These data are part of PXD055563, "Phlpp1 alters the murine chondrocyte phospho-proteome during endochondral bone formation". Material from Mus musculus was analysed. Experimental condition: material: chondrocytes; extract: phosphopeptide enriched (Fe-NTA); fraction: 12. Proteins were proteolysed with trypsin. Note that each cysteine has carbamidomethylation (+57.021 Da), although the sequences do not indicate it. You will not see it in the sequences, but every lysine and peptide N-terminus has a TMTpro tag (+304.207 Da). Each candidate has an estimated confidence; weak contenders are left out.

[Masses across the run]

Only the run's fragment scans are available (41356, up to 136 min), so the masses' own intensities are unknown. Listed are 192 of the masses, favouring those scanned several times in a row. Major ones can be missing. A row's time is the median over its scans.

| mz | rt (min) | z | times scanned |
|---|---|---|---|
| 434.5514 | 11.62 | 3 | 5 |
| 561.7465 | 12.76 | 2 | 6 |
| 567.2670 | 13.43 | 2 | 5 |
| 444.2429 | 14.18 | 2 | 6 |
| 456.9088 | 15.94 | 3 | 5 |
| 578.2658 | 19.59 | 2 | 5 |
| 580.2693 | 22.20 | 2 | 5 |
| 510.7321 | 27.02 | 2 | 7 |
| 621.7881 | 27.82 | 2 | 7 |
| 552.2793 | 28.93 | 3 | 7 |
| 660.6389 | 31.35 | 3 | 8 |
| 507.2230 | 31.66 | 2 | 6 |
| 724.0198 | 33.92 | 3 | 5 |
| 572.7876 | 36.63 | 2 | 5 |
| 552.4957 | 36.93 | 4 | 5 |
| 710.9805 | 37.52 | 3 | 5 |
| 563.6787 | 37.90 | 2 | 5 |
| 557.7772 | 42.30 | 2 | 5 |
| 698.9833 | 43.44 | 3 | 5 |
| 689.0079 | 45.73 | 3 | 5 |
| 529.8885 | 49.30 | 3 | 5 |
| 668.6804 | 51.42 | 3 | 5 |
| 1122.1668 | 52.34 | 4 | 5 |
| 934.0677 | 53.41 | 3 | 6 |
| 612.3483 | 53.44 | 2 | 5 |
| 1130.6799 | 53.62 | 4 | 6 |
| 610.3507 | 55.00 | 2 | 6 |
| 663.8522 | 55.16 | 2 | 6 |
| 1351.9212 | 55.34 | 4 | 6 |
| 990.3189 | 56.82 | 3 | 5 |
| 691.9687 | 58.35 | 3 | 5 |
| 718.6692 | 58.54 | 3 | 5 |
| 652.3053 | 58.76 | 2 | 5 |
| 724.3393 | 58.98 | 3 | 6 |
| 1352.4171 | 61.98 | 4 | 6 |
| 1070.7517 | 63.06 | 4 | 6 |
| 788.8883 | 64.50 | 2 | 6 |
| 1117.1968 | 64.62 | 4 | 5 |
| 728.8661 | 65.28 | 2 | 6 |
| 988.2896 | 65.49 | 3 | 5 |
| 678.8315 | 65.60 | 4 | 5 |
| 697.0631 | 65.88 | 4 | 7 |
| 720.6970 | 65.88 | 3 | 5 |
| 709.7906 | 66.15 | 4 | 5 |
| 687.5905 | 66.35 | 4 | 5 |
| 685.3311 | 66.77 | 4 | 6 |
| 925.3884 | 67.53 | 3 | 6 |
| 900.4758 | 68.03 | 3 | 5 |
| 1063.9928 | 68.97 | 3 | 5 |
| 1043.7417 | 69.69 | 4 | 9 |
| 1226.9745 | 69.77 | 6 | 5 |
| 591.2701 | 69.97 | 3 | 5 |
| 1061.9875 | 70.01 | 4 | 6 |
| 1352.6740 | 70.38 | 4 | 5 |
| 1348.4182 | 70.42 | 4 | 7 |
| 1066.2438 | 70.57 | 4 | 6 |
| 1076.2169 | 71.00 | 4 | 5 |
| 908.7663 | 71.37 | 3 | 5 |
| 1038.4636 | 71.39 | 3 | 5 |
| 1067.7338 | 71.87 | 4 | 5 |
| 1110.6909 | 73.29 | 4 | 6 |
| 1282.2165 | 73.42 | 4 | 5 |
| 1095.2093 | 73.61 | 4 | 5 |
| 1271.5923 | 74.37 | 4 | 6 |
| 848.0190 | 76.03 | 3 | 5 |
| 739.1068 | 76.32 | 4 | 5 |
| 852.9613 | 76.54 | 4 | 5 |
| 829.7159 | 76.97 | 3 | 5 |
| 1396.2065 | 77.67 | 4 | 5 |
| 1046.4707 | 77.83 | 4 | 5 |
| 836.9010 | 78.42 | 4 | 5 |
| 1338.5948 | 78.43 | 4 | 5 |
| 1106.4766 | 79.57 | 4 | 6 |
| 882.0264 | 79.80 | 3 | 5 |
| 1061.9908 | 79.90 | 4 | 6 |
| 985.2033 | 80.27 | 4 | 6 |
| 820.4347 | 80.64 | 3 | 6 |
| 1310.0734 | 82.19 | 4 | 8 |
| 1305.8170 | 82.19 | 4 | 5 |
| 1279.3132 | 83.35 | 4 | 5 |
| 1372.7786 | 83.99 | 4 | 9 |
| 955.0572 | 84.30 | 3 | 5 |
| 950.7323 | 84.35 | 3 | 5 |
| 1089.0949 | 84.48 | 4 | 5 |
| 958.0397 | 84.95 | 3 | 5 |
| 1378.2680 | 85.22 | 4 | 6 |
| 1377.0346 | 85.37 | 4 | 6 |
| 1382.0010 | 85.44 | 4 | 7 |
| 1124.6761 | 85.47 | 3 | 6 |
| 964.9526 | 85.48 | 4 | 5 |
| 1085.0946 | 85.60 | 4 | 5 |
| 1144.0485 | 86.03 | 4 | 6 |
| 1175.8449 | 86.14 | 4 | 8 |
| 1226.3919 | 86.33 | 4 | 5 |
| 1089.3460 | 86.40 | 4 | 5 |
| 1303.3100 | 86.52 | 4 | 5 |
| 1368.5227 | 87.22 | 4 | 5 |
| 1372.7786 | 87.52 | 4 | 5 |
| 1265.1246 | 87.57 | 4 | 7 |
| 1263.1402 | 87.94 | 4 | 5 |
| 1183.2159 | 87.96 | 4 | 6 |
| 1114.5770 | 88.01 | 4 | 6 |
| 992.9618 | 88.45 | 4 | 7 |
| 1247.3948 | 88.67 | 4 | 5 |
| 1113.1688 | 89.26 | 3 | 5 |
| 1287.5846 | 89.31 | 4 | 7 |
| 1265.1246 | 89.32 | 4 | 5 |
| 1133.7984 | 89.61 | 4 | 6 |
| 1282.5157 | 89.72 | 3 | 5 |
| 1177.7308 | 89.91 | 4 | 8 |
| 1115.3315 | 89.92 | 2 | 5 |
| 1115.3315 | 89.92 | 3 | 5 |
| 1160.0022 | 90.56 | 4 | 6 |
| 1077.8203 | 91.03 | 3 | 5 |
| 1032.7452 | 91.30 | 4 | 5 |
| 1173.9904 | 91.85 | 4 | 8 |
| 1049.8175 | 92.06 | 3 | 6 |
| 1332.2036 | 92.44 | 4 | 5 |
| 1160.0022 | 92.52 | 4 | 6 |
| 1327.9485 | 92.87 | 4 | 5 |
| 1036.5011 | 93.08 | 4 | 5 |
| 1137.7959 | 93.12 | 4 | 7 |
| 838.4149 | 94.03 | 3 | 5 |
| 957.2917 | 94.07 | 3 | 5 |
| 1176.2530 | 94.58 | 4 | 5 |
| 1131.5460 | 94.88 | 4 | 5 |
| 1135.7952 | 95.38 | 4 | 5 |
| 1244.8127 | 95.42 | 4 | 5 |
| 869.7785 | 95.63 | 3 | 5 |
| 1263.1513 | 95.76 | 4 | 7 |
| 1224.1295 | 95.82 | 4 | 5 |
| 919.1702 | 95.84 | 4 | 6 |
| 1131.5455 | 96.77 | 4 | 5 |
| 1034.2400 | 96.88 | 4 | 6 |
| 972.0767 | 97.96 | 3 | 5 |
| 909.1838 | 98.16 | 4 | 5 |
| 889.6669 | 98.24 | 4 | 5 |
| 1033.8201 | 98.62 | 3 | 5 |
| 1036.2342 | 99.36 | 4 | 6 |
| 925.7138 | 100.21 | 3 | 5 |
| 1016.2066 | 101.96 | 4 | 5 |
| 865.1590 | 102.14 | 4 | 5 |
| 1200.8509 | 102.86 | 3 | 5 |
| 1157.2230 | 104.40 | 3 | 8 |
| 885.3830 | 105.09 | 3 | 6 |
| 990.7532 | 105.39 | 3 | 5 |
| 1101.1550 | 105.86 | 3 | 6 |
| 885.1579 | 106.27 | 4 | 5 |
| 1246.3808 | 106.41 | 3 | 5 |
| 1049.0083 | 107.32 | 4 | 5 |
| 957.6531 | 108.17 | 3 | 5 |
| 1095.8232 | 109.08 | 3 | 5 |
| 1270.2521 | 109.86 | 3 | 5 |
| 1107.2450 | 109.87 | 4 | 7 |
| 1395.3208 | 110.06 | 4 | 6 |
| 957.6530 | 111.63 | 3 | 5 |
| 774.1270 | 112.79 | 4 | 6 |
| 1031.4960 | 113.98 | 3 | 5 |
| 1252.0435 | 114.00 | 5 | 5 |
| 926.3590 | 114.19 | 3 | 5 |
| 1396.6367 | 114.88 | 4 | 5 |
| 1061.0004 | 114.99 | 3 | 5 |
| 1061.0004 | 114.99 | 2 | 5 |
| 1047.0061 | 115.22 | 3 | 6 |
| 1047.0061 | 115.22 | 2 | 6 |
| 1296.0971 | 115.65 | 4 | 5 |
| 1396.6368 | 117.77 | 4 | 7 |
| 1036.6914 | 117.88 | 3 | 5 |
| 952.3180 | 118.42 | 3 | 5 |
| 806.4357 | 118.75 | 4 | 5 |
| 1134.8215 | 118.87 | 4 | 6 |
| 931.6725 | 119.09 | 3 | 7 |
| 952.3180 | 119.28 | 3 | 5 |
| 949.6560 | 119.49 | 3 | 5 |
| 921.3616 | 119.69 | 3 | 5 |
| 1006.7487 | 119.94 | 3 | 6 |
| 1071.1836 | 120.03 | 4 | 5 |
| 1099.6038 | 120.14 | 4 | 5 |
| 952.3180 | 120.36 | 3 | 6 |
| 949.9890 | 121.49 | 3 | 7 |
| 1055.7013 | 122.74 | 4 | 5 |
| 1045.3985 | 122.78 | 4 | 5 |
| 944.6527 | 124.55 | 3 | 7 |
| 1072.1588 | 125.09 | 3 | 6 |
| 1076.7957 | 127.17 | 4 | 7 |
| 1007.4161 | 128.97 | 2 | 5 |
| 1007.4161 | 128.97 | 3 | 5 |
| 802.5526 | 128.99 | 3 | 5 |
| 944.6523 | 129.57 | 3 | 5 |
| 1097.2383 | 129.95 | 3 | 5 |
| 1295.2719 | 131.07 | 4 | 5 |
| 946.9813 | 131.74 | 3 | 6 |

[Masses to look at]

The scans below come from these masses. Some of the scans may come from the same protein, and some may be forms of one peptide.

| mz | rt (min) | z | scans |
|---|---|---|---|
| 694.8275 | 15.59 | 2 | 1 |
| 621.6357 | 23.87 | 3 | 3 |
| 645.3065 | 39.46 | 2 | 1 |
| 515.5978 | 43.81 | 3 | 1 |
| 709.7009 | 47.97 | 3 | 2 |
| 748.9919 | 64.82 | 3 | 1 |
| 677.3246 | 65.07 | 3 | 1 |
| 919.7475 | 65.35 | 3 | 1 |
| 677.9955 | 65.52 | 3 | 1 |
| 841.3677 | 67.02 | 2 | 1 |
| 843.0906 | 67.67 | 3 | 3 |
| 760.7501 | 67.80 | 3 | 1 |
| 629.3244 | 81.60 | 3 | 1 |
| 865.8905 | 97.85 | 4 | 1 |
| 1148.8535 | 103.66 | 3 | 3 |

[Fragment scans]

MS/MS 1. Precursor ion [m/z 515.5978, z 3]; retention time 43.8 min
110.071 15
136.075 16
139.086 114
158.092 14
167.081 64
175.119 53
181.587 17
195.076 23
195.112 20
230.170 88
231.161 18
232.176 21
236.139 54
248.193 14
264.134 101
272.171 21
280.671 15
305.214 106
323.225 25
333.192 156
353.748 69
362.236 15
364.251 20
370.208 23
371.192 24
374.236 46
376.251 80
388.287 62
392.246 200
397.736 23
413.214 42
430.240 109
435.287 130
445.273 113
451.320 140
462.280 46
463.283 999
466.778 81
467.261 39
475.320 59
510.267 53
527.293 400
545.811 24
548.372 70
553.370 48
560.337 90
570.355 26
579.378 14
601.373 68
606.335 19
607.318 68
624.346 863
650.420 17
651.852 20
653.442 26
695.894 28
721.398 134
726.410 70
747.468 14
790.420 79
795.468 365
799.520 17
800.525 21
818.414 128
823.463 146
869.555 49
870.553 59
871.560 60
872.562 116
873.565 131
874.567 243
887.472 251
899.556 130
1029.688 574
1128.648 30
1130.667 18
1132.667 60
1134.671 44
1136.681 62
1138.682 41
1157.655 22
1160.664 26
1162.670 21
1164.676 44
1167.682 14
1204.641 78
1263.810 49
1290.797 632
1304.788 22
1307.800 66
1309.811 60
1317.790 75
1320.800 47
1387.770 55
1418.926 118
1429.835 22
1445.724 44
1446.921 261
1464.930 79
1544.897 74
Peak annotations: 158.092 [y_1-NH3+]; 175.119 [y_1+]; 195.112 [PP internal]; 305.214 [cleaved tag]; 333.192 [y_3+]; 364.251 [a_1+]; 392.246 [b_1+]; 413.214 [y_4-NH3+]; 430.240 [y_4+]; 435.287 [a_2+]; 445.273 [b_2-H2O+]; 463.283 [b_2+]; 510.267 [y_5-NH3+]; 527.293 [y_5+]; 560.337 [b_3+]; 606.335 [y_6-H2O+]; 607.318 [y_6-NH3+]; 624.346 [y_6+]; 721.398 [y_7+]; 726.410 [b_5-H3PO4+]; 790.420 [y_8-H3PO4+]; 823.463 [b_6-H3PO4+]; 887.472 [y_9-H3PO4+]
First choice: SAPPS(+79.97)PPPPGTR
How sure: confident

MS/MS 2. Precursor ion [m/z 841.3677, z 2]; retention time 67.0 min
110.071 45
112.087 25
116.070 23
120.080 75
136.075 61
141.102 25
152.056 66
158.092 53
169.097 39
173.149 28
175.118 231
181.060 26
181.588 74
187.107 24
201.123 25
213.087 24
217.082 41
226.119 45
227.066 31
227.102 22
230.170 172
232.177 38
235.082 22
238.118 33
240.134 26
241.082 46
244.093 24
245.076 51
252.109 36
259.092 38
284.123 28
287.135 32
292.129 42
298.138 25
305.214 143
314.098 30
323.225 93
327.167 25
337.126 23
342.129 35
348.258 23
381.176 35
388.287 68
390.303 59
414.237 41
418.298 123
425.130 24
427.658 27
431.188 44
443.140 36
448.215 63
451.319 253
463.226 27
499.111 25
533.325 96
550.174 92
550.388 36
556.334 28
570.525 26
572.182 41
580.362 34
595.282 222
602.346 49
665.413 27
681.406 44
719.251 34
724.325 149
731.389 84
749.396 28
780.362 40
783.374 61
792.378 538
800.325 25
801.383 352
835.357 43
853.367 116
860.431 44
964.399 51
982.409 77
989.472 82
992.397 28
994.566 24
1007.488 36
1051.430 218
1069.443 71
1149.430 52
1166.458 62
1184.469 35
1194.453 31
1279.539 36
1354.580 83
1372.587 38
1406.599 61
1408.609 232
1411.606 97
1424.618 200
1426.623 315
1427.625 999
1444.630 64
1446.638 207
Peak annotations: 112.087 [immonium R-NH3]; 120.080 [immonium F]; 158.092 [y_1-NH3+]; 175.118 [y_1+]; 287.135 [y_2-NH3+]; 292.129 [FGS internal]; 305.214 [cleaved tag]; 390.303 [a_1+]; 418.298 [b_1+]; 431.188 [y_4-NH3+]; 448.215 [y_4+]; 533.325 [b_2+]; 595.282 [y_5+]; 602.346 [b_3-H3PO4+]; 724.325 [y_6+]; 731.389 [b_4-H3PO4+]; 792.378 [parent-H3PO4++]; 835.357 [y_7-H2O+]; 853.367 [y_7+]; 860.431 [b_5-H3PO4+]; 964.399 [y_8-H2O+]; 982.409 [y_8+]; 989.472 [b_6-H3PO4+]; 1051.430 [y_9-H3PO4+]; 1069.443 [b_6-H2O+]; 1166.458 [y_10-H3PO4+]
First choice: LDS(+79.97)EEEFGSER
How sure: confident

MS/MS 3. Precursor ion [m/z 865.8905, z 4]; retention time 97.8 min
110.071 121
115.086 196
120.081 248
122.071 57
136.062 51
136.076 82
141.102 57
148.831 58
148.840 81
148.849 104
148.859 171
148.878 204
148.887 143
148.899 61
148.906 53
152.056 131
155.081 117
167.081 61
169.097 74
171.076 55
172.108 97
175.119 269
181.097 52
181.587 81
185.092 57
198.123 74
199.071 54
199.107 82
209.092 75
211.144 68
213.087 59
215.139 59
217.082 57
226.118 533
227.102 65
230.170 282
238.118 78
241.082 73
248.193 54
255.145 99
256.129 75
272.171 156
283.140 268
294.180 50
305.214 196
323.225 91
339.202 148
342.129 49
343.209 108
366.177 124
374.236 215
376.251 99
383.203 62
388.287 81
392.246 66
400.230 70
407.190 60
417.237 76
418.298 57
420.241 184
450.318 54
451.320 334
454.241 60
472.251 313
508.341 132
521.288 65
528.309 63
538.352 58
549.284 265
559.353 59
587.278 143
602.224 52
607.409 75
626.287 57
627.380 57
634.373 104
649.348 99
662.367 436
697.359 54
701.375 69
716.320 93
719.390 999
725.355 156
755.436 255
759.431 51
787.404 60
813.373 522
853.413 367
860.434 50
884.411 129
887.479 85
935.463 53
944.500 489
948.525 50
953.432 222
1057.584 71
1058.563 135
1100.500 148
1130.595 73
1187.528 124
Peak annotations: 120.081 [immonium F]; 141.102 [AP-CO internal]; 155.081 [GP internal]; 169.097 [AP internal]; 172.108 [y_3++]; 175.119 [y_1+]; 181.097 [TP-H2O internal]; 198.123 [PQ-CO internal]; 199.071 [SE-H2O internal]; 199.107 [TP internal]; 209.092 [PE-H2O internal]; 215.139 [LT internal]; 217.082 [SE internal]; 226.118 [PQ internal]; 227.102 [PE internal]; 238.118 [TPG-H2O internal]; 255.145 [y_2-NH3+]; 256.129 [TPG internal]; 272.171 [y_2+]; 283.140 [GPQ internal]; 305.214 [cleaved tag]; 339.202 [PQL internal]; 342.129 [PED internal]; 343.209 [y_3+]; 392.246 [a_1+]; 407.190 [y_7++]; 420.241 [b_1+]; 454.241 [y_4-H2O+]; 472.251 [y_4+]; 521.288 [a_2+]; 549.284 [b_2+]; 587.278 [y_5+]; 602.224 [PGQM(+15.99)GD internal]; 634.373 [a_3+]; 662.367 [b_3+]; 701.375 [b_4-H2O+]; 716.320 [y_6+]; 719.390 [b_4+]; 813.373 [y_7+]; 884.411 [y_8+]; 944.500 [b_6+]; 953.432 [y_9-H3PO4+]; 1057.584 [b_7+]; 1100.500 [y_10-H3PO4+]; 1187.528 [y_11-H3PO4+]
First choice: DELGPQLLTPGQM(+15.99)GDSSESFS(+79.97)APEDEAPR
How sure: confident

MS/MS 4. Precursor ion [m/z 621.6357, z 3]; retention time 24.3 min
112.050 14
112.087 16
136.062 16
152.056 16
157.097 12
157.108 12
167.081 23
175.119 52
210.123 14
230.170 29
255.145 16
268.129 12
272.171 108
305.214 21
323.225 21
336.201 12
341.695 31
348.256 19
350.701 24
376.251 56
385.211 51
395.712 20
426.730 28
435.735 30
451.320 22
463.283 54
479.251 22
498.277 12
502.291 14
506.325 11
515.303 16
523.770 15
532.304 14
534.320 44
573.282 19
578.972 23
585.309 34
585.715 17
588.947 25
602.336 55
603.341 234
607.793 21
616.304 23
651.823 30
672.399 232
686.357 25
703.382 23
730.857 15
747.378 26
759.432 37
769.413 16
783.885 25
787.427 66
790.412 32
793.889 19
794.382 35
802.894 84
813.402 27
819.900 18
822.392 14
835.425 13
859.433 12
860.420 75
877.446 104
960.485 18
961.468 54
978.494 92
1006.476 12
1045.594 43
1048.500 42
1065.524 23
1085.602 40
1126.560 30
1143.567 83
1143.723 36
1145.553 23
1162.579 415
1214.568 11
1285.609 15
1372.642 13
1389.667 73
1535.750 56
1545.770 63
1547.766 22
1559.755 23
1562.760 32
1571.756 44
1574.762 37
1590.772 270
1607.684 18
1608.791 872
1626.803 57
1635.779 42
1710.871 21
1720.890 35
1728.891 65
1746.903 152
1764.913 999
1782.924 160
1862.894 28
Peak annotations: 112.087 [immonium R-NH3]; 157.108 [y_1-H2O+]; 175.119 [y_1+]; 255.145 [y_2-NH3+]; 272.171 [y_2+]; 305.214 [cleaved tag]; 348.256 [a_1+]; 376.251 [b_1+]; 395.712 [y_7++]; 463.283 [b_2+]; 498.277 [y_4-NH3+]; 506.325 [a_3+]; 515.303 [y_4+]; 534.320 [b_3+]; 573.282 [y_11-NH3++]; 585.309 [y_5-NH3+]; 602.336 [y_5+]; 603.341 [b_4-H3PO4+]; 616.304 [y_12-H3PO4++]; 651.823 [y_13-H3PO4++]; 686.357 [y_6-NH3+]; 703.382 [y_6+]; 747.378 [b_13-H3PO4++]; 787.427 [b_6-H3PO4+]; 790.412 [y_7+]; 859.433 [y_8-H2O+]; 860.420 [y_8-NH3+]; 877.446 [y_8+]; 960.485 [y_9-H2O+]; 961.468 [y_9-NH3+]; 978.494 [y_9+]; 1048.500 [y_10-NH3+]; 1065.524 [y_10+]; 1145.553 [y_11-NH3+]; 1162.579 [y_11+]; 1389.667 [y_14-H3PO4+]; 1862.894 [parent+]
First choice: ASAS(+79.97)PSTSSTSSRPR
How sure: confident

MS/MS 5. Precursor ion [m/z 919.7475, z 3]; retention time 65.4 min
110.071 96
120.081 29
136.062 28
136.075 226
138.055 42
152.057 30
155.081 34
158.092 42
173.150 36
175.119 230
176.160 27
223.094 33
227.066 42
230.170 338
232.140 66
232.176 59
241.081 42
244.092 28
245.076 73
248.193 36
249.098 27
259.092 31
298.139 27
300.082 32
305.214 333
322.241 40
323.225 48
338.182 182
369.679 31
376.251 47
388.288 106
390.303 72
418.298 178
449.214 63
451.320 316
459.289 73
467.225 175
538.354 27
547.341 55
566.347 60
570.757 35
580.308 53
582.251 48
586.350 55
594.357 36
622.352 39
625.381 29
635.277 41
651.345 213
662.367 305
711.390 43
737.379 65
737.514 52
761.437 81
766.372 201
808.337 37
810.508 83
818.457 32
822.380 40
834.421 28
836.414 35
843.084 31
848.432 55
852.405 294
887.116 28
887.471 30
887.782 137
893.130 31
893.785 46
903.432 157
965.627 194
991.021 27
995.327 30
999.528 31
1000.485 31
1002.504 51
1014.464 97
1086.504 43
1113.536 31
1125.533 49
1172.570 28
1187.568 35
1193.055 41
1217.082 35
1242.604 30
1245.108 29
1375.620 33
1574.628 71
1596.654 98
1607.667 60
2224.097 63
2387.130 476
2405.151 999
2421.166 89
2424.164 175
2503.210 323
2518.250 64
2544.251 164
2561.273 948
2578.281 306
Peak annotations: 120.081 [immonium F]; 136.075 [immonium Y]; 158.092 [y_1-NH3+]; 175.119 [y_1+]; 305.214 [cleaved tag]; 338.182 [y_2+]; 369.679 [y_5++]; 449.214 [y_3-H2O+]; 467.225 [y_3+]; 570.757 [y_9-H3PO4++]; 582.251 [y_4+]; 635.277 [y_10-H3PO4++]; 711.390 [b_7-H3PO4++]; 737.514 [b_1+]; 965.627 [b_3+]
First choice: KLDS(+79.97)EEEFGS(+79.97)ERDEYR
How sure: fairly confident

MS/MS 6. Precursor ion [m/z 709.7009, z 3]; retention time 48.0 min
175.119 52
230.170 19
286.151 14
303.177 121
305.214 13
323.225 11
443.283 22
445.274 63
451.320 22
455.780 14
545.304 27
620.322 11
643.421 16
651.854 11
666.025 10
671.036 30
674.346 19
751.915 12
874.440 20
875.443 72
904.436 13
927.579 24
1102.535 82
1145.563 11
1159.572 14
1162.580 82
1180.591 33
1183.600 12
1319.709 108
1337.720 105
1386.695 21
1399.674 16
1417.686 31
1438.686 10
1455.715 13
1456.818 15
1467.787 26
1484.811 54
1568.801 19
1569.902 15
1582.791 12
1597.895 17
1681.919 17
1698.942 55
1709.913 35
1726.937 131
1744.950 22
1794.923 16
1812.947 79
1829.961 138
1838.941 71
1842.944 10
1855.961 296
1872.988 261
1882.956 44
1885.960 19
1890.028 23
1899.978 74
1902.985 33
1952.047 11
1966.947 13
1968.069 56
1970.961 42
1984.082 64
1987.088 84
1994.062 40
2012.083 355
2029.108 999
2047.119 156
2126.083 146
Peak annotations: 175.119 [y_1+]; 286.151 [y_2-NH3+]; 303.177 [y_2+]; 305.214 [cleaved tag]; 545.304 [y_4+]; 643.421 [b_3-H3PO4+]; 674.346 [y_5+]; 904.436 [y_7+]; 927.579 [b_5-H3PO4+]; 1102.535 [y_9+]; 1386.695 [y_11+]; 1455.715 [y_12-H3PO4+]; 1484.811 [b_10-H3PO4+]; 1568.801 [y_13-H3PO4+]; 1582.791 [b_10+]; 1597.895 [b_11-H3PO4+]; 1726.937 [b_12-H3PO4+]
First choice: RLS(+79.97)QRPTTEELEQR
How sure: fairly confident

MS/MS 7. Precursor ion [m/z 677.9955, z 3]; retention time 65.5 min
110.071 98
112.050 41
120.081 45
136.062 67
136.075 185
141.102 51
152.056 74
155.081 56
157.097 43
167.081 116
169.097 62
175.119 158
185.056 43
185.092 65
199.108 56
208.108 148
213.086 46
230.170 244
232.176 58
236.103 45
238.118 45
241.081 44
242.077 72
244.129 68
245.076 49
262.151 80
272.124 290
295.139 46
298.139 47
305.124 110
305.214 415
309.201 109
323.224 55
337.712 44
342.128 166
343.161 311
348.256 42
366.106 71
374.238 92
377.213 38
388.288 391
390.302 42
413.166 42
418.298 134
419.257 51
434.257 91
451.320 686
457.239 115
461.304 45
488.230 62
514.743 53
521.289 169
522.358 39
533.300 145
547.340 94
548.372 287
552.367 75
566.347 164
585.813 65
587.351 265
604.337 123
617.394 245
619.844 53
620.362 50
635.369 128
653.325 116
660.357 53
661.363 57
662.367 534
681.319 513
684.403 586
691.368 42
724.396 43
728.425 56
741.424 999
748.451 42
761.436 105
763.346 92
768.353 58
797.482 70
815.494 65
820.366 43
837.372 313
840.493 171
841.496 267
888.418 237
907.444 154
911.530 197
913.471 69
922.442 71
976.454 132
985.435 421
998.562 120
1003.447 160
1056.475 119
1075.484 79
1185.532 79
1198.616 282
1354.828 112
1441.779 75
Peak annotations: 175.119 [y_1+]; 305.214 [cleaved tag]; 377.213 [y_3+]; 434.257 [b_1+]; 521.289 [b_2+]; 587.351 [y_5+]; 653.325 [a_3+]; 681.319 [b_3+]; 684.403 [y_6+]; 724.396 [y_7-NH3+]; 741.424 [y_7+]; 768.353 [b_4+]; 837.372 [b_5-H3PO4+]; 840.493 [y_8+]; 841.496 [y_8+ iso1]; 911.530 [y_9+]; 998.562 [y_10+]
First choice: ESCSS(+79.97)PSAVGPPLTTR picked at isotope +2
How sure: fairly confident

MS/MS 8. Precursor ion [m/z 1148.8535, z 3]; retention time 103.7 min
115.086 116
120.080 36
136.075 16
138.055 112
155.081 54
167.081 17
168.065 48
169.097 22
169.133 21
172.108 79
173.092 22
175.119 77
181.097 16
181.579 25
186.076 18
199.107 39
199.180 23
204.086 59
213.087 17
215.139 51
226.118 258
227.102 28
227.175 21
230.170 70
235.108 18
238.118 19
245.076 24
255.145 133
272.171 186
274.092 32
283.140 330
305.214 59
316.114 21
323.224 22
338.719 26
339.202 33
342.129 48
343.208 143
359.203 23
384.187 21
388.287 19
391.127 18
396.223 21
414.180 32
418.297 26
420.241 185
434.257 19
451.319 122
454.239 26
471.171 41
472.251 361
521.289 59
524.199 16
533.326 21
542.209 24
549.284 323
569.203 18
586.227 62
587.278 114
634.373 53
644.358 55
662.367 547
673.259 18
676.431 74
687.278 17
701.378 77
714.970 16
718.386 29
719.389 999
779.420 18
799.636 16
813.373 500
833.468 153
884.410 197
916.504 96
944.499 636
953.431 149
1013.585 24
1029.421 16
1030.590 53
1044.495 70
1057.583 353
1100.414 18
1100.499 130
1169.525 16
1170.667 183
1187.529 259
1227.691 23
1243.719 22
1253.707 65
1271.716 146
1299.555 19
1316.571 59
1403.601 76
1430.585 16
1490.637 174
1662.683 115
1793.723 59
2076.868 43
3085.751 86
Compared with scan 3, this peptide measures about 15.99 Da lighter. The peaks in common include that scan's y_1+, y_2+, y_3+, y_3++, y_4+, y_5+, y_7+ and y_8+.
Peak annotations: 120.080 [immonium F]; 155.081 [GP internal]; 169.097 [AP internal]; 172.108 [y_3++]; 175.119 [y_1+]; 181.097 [TP-H2O internal]; 199.107 [TP internal]; 199.180 [LL-CO internal]; 215.139 [LT internal]; 226.118 [PQ internal]; 227.102 [PE internal]; 227.175 [LL internal]; 235.108 [SF internal]; 245.076 [ED internal]; 255.145 [y_2-NH3+]; 272.171 [y_2+]; 283.140 [GPQ internal]; 305.214 [cleaved tag]; 316.114 [DEA internal]; 339.202 [PQL internal]; 342.129 [PED internal]; 343.208 [y_3+]; 384.187 [TPGQ internal]; 391.127 [MGDS internal]; 396.223 [LGPQ internal]; 414.180 [PGQM internal]; 420.241 [b_1+]; 454.239 [y_4-H2O+]; 471.171 [PEDE internal]; 472.251 [y_4+]; 521.289 [a_2+]; 542.209 [PEDEA internal]; 549.284 [b_2+]; 586.227 [PGQMGD internal]; 587.278 [y_5+]; 634.373 [a_3+]; 644.358 [b_3-H2O+]; 662.367 [b_3+]; 701.378 [b_4-H2O+]; 719.389 [b_4+]; 813.373 [y_7+]; 884.410 [y_8+]; 916.504 [a_6+]; 944.499 [b_6+]; 953.431 [y_9-H3PO4+]; 1057.583 [b_7+]; 1100.499 [y_10-H3PO4+]; 1170.667 [b_8+]; 1187.529 [y_11-H3PO4+]; 1243.719 [a_9+]; 1253.707 [b_9-H2O+]; 1271.716 [b_9+]; 1316.571 [y_12-H3PO4+]; 1403.601 [y_13-H3PO4+]; 1490.637 [y_14-H3PO4+]; 1662.683 [y_16-H3PO4+]; 1793.723 [y_17-H3PO4+]
First choice: DELGPQLLTPGQMGDSSESFS(+79.97)APEDEAPR
How sure: confident

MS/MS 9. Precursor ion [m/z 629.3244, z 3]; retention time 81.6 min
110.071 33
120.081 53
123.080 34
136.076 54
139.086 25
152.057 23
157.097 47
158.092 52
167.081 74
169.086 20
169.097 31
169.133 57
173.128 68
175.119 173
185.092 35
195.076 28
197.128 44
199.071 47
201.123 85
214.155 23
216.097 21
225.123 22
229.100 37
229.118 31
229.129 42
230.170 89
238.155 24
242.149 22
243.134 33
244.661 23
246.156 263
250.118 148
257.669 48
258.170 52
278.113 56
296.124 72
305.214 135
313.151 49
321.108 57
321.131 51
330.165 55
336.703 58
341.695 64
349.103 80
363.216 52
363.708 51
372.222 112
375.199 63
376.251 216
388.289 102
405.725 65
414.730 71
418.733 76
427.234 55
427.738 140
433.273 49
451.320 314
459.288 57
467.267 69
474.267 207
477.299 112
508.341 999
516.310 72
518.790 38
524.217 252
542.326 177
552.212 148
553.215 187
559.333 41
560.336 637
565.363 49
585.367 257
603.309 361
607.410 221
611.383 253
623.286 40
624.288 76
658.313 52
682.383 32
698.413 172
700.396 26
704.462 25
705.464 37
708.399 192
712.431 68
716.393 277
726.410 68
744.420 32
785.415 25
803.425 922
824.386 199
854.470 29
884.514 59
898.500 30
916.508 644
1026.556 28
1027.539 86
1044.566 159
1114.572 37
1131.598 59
Peak annotations: 157.097 [PS-CO internal]; 158.092 [y_1-NH3+]; 167.081 [PS-H2O internal]; 173.128 [LS-CO internal]; 175.119 [y_1+]; 185.092 [PS internal]; 201.123 [LS internal]; 214.155 [QL-CO internal]; 216.097 [SQ internal]; 225.123 [IE-H2O internal]; 229.118 [EV internal]; 229.129 [y_2-NH3+]; 242.149 [QL internal]; 243.134 [IE internal]; 246.156 [y_2+]; 305.214 [cleaved tag]; 313.151 [PSQ internal]; 330.165 [SIE internal]; 375.199 [y_3+]; 376.251 [b_1+]; 459.288 [b_2-H2O+]; 474.267 [y_4+]; 477.299 [b_2+]; 560.336 [b_3-H3PO4+]; 603.309 [y_5+]; 658.313 [b_3+]; 716.393 [y_6+]; 744.420 [b_5-H3PO4+]; 785.415 [y_7-H2O+]; 803.425 [y_7+]; 824.386 [b_5-H2O+]; 898.500 [y_8-H2O+]; 916.508 [y_8+]; 1026.556 [y_9-H2O+]; 1027.539 [y_9-NH3+]; 1044.566 [y_9+]; 1114.572 [y_10-NH3+]; 1131.598 [y_10+]
First choice: ATT(+79.97)PSQLSIEVEAR
How sure: fairly confident

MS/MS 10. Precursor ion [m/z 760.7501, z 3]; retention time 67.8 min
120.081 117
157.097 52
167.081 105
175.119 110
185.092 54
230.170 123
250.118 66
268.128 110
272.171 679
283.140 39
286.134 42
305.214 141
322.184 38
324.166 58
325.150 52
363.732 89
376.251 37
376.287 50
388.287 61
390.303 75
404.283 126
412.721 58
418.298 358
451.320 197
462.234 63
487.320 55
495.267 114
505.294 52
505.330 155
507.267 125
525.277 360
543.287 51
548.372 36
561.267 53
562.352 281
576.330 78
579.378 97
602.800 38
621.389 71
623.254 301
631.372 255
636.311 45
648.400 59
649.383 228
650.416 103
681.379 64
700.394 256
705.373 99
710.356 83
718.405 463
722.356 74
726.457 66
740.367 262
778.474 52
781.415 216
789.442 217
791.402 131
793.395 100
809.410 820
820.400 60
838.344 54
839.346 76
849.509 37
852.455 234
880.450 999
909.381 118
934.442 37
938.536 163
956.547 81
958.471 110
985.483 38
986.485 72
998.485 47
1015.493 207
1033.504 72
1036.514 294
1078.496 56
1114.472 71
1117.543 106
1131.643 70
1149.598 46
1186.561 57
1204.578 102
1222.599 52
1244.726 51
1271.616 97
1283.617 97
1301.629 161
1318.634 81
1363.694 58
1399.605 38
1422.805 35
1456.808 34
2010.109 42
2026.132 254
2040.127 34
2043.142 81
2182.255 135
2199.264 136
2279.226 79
Peak annotations: 305.214 [cleaved tag]; 363.732 [b_4-H3PO4++]; 376.287 [a_1+]; 404.283 [b_1+]; 412.721 [b_4++]; 451.320 [y_1+]; 562.352 [y_2-NH3+]; 579.378 [y_2+]; 650.416 [y_3+]; 726.457 [b_4-H3PO4+]; 778.474 [y_4+]; 849.509 [y_5+]; 938.536 [b_6-H3PO4+]; 1036.514 [b_6+]; 1131.643 [y_8+]; 1149.598 [b_7+]; 1244.726 [y_9+]; 1456.808 [y_11+]
First choice: VPRS(+79.97)PDLPNAAQAQK
How sure: fairly confident

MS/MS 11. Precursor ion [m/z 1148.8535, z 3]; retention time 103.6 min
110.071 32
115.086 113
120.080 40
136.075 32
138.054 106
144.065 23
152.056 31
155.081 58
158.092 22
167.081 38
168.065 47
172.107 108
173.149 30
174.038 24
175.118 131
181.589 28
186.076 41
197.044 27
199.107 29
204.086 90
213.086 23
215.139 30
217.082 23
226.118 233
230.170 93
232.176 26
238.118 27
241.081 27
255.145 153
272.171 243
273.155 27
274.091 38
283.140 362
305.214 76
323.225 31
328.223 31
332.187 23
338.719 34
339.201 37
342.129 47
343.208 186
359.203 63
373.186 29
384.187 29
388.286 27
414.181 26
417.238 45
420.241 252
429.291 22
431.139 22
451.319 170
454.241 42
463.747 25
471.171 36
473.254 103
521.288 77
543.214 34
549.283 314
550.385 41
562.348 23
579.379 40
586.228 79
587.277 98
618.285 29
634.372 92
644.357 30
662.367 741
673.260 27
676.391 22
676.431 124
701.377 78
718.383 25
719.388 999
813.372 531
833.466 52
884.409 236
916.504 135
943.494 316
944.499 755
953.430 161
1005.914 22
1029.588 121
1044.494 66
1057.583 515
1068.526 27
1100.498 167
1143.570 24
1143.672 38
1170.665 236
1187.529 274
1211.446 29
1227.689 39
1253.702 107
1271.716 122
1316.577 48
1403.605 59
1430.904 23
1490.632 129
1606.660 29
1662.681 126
Same precursor as scan 8 and at about the same time. Shared peaks include that scan's b_9+, y_1+, y_2+, y_3+, y_3++, y_5+, y_7+ and y_8+.
Peak annotations: 120.080 [immonium F]; 155.081 [GP internal]; 158.092 [y_1-NH3+]; 172.107 [y_3++]; 175.118 [y_1+]; 199.107 [TP internal]; 215.139 [LT internal]; 217.082 [SE internal]; 226.118 [PQ internal]; 255.145 [y_2-NH3+]; 272.171 [y_2+]; 283.140 [GPQ internal]; 305.214 [cleaved tag]; 328.223 [LLT internal]; 339.201 [PQL internal]; 342.129 [PED internal]; 343.208 [y_3+]; 384.187 [TPGQ internal]; 414.181 [PGQM internal]; 420.241 [b_1+]; 454.241 [y_4-H2O+]; 471.171 [PEDE internal]; 521.288 [a_2+]; 549.283 [b_2+]; 586.228 [PGQMGD internal]; 587.277 [y_5+]; 634.372 [a_3+]; 644.357 [b_3-H2O+]; 662.367 [b_3+]; 701.377 [b_4-H2O+]; 719.388 [b_4+]; 813.372 [y_7+]; 884.409 [y_8+]; 916.504 [a_6+]; 944.499 [b_6+]; 953.430 [y_9-H3PO4+]; 1029.588 [a_7+]; 1057.583 [b_7+]; 1100.498 [y_10-H3PO4+]; 1170.665 [b_8+]; 1187.529 [y_11-H3PO4+]; 1253.702 [b_9-H2O+]; 1271.716 [b_9+]; 1316.577 [y_12-H3PO4+]; 1403.605 [y_13-H3PO4+]; 1490.632 [y_14-H3PO4+]; 1662.681 [y_16-H3PO4+]
First choice: DELGPQLLTPGQMGDSSESFS(+79.97)APEDEAPR
How sure: confident

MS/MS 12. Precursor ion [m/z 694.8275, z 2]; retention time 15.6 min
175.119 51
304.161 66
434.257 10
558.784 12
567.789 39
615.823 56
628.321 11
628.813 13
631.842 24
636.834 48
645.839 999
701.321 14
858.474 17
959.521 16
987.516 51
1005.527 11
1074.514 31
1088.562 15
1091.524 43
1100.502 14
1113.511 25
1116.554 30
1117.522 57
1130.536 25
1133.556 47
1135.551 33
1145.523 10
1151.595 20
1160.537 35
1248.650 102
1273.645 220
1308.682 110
Peak annotations: 175.119 [y_1+]; 304.161 [y_2+]; 434.257 [b_1+]; 558.784 [b_7-H3PO4++]; 645.839 [parent-H3PO4++]; 701.321 [y_6-H3PO4+]; 858.474 [b_5-H3PO4+]; 987.516 [b_6-H3PO4+]; 1116.554 [b_7-H3PO4+]
First choice: ERAQS(+79.97)EER
How sure: confident

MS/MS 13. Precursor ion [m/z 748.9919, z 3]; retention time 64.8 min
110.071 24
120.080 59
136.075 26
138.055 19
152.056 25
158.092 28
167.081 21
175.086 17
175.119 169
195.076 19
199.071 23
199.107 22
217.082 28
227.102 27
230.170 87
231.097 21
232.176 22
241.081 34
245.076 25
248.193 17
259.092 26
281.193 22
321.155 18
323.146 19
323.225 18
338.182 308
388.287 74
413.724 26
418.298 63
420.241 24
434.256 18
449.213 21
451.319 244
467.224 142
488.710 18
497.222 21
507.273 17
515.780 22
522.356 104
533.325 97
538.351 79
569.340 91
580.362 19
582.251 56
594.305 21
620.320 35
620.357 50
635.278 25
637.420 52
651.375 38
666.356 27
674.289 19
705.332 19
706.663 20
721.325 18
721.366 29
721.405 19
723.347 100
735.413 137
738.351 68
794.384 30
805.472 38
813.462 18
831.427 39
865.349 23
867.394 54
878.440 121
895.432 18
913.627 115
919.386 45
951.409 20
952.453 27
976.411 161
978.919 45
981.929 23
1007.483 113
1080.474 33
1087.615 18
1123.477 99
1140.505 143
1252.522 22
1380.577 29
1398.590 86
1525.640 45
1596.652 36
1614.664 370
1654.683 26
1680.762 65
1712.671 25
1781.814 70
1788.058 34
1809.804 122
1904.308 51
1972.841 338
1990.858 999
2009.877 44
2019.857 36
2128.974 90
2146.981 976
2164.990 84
Compared with scan 5, the neutral mass is about 512.27 Da lighter. The peaks in common include that scan's y_1+, y_2+, y_3+ and y_4+.
Peak annotations: 120.080 [immonium F]; 136.075 [immonium Y]; 158.092 [y_1-NH3+]; 175.119 [y_1+]; 321.155 [y_2-NH3+]; 338.182 [y_2+]; 418.298 [b_1+]; 449.213 [y_3-H2O+]; 467.224 [y_3+]; 497.222 [y_8-H3PO4++]; 533.325 [b_2+]; 582.251 [y_4+]; 620.357 [b_3+]; 635.278 [y_10-H3PO4++]; 721.325 [y_5-NH3+]; 738.351 [y_5+]; 865.349 [y_14-H3PO4++]; 867.394 [y_6+]; 878.440 [b_5+]; 1007.483 [b_6+]; 1140.505 [y_9-H3PO4+]; 1398.590 [y_11-H3PO4+]; 1614.664 [y_13-H3PO4+]; 1680.762 [b_12-H3PO4+]; 1809.804 [b_13-H3PO4+]
First choice: LDSEEEFGS(+79.97)ERDEYR
How sure: confident

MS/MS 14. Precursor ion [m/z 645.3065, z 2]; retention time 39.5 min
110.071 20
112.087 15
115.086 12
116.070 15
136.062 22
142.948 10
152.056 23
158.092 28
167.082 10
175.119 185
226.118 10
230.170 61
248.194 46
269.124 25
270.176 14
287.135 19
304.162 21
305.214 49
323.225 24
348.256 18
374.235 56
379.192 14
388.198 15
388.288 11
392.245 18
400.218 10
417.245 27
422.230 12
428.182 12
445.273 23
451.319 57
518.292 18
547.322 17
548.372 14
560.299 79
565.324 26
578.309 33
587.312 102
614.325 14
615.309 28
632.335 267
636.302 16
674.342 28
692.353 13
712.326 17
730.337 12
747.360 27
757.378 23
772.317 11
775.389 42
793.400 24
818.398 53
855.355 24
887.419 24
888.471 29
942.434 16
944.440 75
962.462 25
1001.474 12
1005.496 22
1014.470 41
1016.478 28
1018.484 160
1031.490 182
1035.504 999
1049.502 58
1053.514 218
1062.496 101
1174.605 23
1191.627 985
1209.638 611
Peak annotations: 112.087 [immonium R-NH3]; 158.092 [y_1-NH3+]; 175.119 [y_1+]; 287.135 [y_2-NH3+]; 304.162 [y_2+]; 305.214 [cleaved tag]; 400.218 [y_3-NH3+]; 417.245 [y_3+]; 445.273 [b_2-H3PO4+]; 518.292 [y_4+]; 560.299 [b_3-H3PO4+]; 614.325 [y_5-H2O+]; 615.309 [y_5-NH3+]; 632.335 [y_5+]; 636.302 [parent-H2O++]; 674.342 [b_4-H3PO4+]; 730.337 [y_6-NH3+]; 747.360 [y_6+]; 772.317 [b_4+]; 775.389 [b_5-H3PO4+]; 818.398 [y_7+]; 855.355 [b_5-H2O+]; 888.471 [b_6-H3PO4+]
First choice: S(+79.97)ADNTLER
How sure: confident

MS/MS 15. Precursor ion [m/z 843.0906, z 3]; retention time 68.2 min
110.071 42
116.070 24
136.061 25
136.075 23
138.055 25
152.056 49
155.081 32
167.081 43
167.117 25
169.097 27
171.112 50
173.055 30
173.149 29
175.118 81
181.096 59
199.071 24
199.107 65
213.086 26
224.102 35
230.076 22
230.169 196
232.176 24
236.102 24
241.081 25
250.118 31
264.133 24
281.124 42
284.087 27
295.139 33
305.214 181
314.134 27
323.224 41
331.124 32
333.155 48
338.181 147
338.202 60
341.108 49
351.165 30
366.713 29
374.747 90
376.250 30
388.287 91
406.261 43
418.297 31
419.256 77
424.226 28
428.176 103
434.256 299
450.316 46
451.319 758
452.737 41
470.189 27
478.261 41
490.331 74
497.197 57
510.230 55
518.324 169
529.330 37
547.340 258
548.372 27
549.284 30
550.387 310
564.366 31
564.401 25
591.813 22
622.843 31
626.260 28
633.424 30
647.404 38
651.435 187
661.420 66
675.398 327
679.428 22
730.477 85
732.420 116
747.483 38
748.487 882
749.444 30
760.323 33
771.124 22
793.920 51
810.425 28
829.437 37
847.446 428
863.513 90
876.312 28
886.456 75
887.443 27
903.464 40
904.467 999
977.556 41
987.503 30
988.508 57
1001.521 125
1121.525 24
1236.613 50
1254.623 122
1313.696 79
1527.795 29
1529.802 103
Peak annotations: 155.081 [GP internal]; 171.112 [PT-CO internal]; 173.055 [GD internal]; 181.096 [PT-H2O internal]; 199.107 [PT internal]; 213.086 [DP internal]; 230.076 [ND internal]; 305.214 [cleaved tag]; 314.134 [DPT internal]; 331.124 [TND internal]; 374.747 [y_4++]; 406.261 [a_1+]; 428.176 [PTND internal]; 434.256 [b_1+]; 451.319 [y_1+]; 529.330 [b_2-H2O+]; 547.340 [b_2+]; 550.387 [y_2+]; 622.843 [y_9-H3PO4++]; 633.424 [y_3-H2O+]; 647.404 [a_3+]; 651.435 [y_3+]; 675.398 [b_3+]; 730.477 [y_4-H2O+]; 732.420 [b_4+]; 748.487 [y_4+]; 810.425 [parent-H3PO4+++]; 829.437 [b_5-H2O+]; 847.446 [b_5+]; 863.513 [y_5+]; 886.456 [b_6-H2O+]; 887.443 [b_6-NH3+]; 904.467 [b_6+]; 977.556 [y_6+]; 1001.521 [b_7+]; 1254.623 [b_10-H3PO4+]
First choice: ELQGDGPPSS(+79.97)PTNDPTVK
How sure: fairly confident
Other candidates: ELQGDGPPSSPT(+79.97)NDPTVK [doubtful]
Same sequence; the site is what is uncertain.

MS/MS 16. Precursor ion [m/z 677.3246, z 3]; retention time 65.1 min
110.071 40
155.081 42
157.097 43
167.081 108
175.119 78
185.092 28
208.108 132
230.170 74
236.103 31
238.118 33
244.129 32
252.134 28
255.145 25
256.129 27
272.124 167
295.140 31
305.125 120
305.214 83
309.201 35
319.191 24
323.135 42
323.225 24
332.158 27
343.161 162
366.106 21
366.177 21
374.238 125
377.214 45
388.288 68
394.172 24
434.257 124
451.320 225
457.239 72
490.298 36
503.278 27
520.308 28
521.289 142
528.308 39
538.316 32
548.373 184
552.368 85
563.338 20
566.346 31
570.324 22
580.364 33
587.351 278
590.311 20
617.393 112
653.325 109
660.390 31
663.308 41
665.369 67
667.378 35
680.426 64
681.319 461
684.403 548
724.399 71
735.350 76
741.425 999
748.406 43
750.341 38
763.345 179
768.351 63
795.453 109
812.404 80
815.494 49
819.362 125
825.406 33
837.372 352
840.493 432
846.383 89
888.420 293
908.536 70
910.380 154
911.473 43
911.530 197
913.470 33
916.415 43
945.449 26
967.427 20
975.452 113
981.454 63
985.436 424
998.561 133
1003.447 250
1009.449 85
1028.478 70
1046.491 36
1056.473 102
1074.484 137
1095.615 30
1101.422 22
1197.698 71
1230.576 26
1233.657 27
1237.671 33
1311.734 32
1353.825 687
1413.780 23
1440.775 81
Peak annotations: 155.081 [GP internal]; 157.097 [VG internal]; 167.081 [PS-H2O internal]; 175.119 [y_1+]; 185.092 [PS internal]; 238.118 [PSA-H2O internal]; 252.134 [GPP internal]; 256.129 [PSA internal]; 305.214 [cleaved tag]; 377.214 [y_3+]; 434.257 [b_1+]; 490.298 [y_4+]; 503.278 [b_2-H2O+]; 521.289 [b_2+]; 570.324 [y_5-NH3+]; 587.351 [y_5+]; 653.325 [a_3+]; 663.308 [b_3-H2O+]; 667.378 [y_6-NH3+]; 681.319 [b_3+]; 684.403 [y_6+]; 724.399 [y_7-NH3+]; 741.425 [y_7+]; 750.341 [b_4-H2O+]; 768.351 [b_4+]; 837.372 [b_5-H3PO4+]; 840.493 [y_8+]; 911.530 [y_9+]; 998.561 [y_10+]; 1095.615 [y_11+]; 1101.422 [b_7-H2O+]
First choice: ESCSS(+79.97)PSAVGPPLTTR
How sure: confident

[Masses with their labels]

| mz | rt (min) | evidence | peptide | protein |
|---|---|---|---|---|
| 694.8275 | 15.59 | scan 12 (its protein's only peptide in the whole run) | ERAQS(+79.97)EER | Akap17a (rests on one peptide) |
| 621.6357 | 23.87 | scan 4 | ASAS(+79.97)PSTSSTSSRPR | Phactr2 |
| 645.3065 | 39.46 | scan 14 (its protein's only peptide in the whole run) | S(+79.97)ADNTLER | Magi1 (rests on one peptide) |
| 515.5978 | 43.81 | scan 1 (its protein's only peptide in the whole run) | SAPPS(+79.97)PPPPGTR | Gpsm3 (rests on one peptide) |
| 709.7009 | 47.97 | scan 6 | RLS(+79.97)QRPTTEELEQR | Phactr2 |
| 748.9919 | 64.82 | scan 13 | LDSEEEFGS(+79.97)ERDEYR | Chd3 |
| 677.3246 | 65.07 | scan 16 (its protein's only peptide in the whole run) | ESCSS(+79.97)PSAVGPPLTTR | Emsy (rests on one peptide) |
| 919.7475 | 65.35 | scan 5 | KLDS(+79.97)EEEFGS(+79.97)ERDEYR | Chd3 |
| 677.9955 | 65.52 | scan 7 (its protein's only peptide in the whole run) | ESCSS(+79.97)PSAVGPPLTTR picked at isotope +2 | Emsy (rests on one peptide) |
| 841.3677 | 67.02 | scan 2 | LDS(+79.97)EEEFGSER | Chd3 |
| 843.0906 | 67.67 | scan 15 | ELQGDGPPSS(+79.97)PTNDPTVK (site uncertain) | Chd3 |
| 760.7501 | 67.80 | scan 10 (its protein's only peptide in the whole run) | VPRS(+79.97)PDLPNAAQAQK | Smarca5 (rests on one peptide) |
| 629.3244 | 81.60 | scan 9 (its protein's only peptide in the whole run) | ATT(+79.97)PSQLSIEVEAR | Nhsl2 (rests on one peptide) |
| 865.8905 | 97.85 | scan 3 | DELGPQLLTPGQM(+15.99)GDSSESFS(+79.97)APEDEAPR | Phactr2 |
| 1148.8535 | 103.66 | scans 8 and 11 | DELGPQLLTPGQMGDSSESFS(+79.97)APEDEAPR | Phactr2 |

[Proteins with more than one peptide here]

- Scans 2, 5, 13 and 15: 4 peptides of Chromodomain helicase DNA binding protein 3 (Chd3, B1AR17). These scans cover residues 122-137 and 756-773 of its 2055 residues.
- Scans 3, 4, 6, 8 and 11: 3 peptides of Phosphatase and actin regulator (Phactr2, Q91VK6). These scans cover residues 275-289, 446-474 and 559-572 of its 673 residues.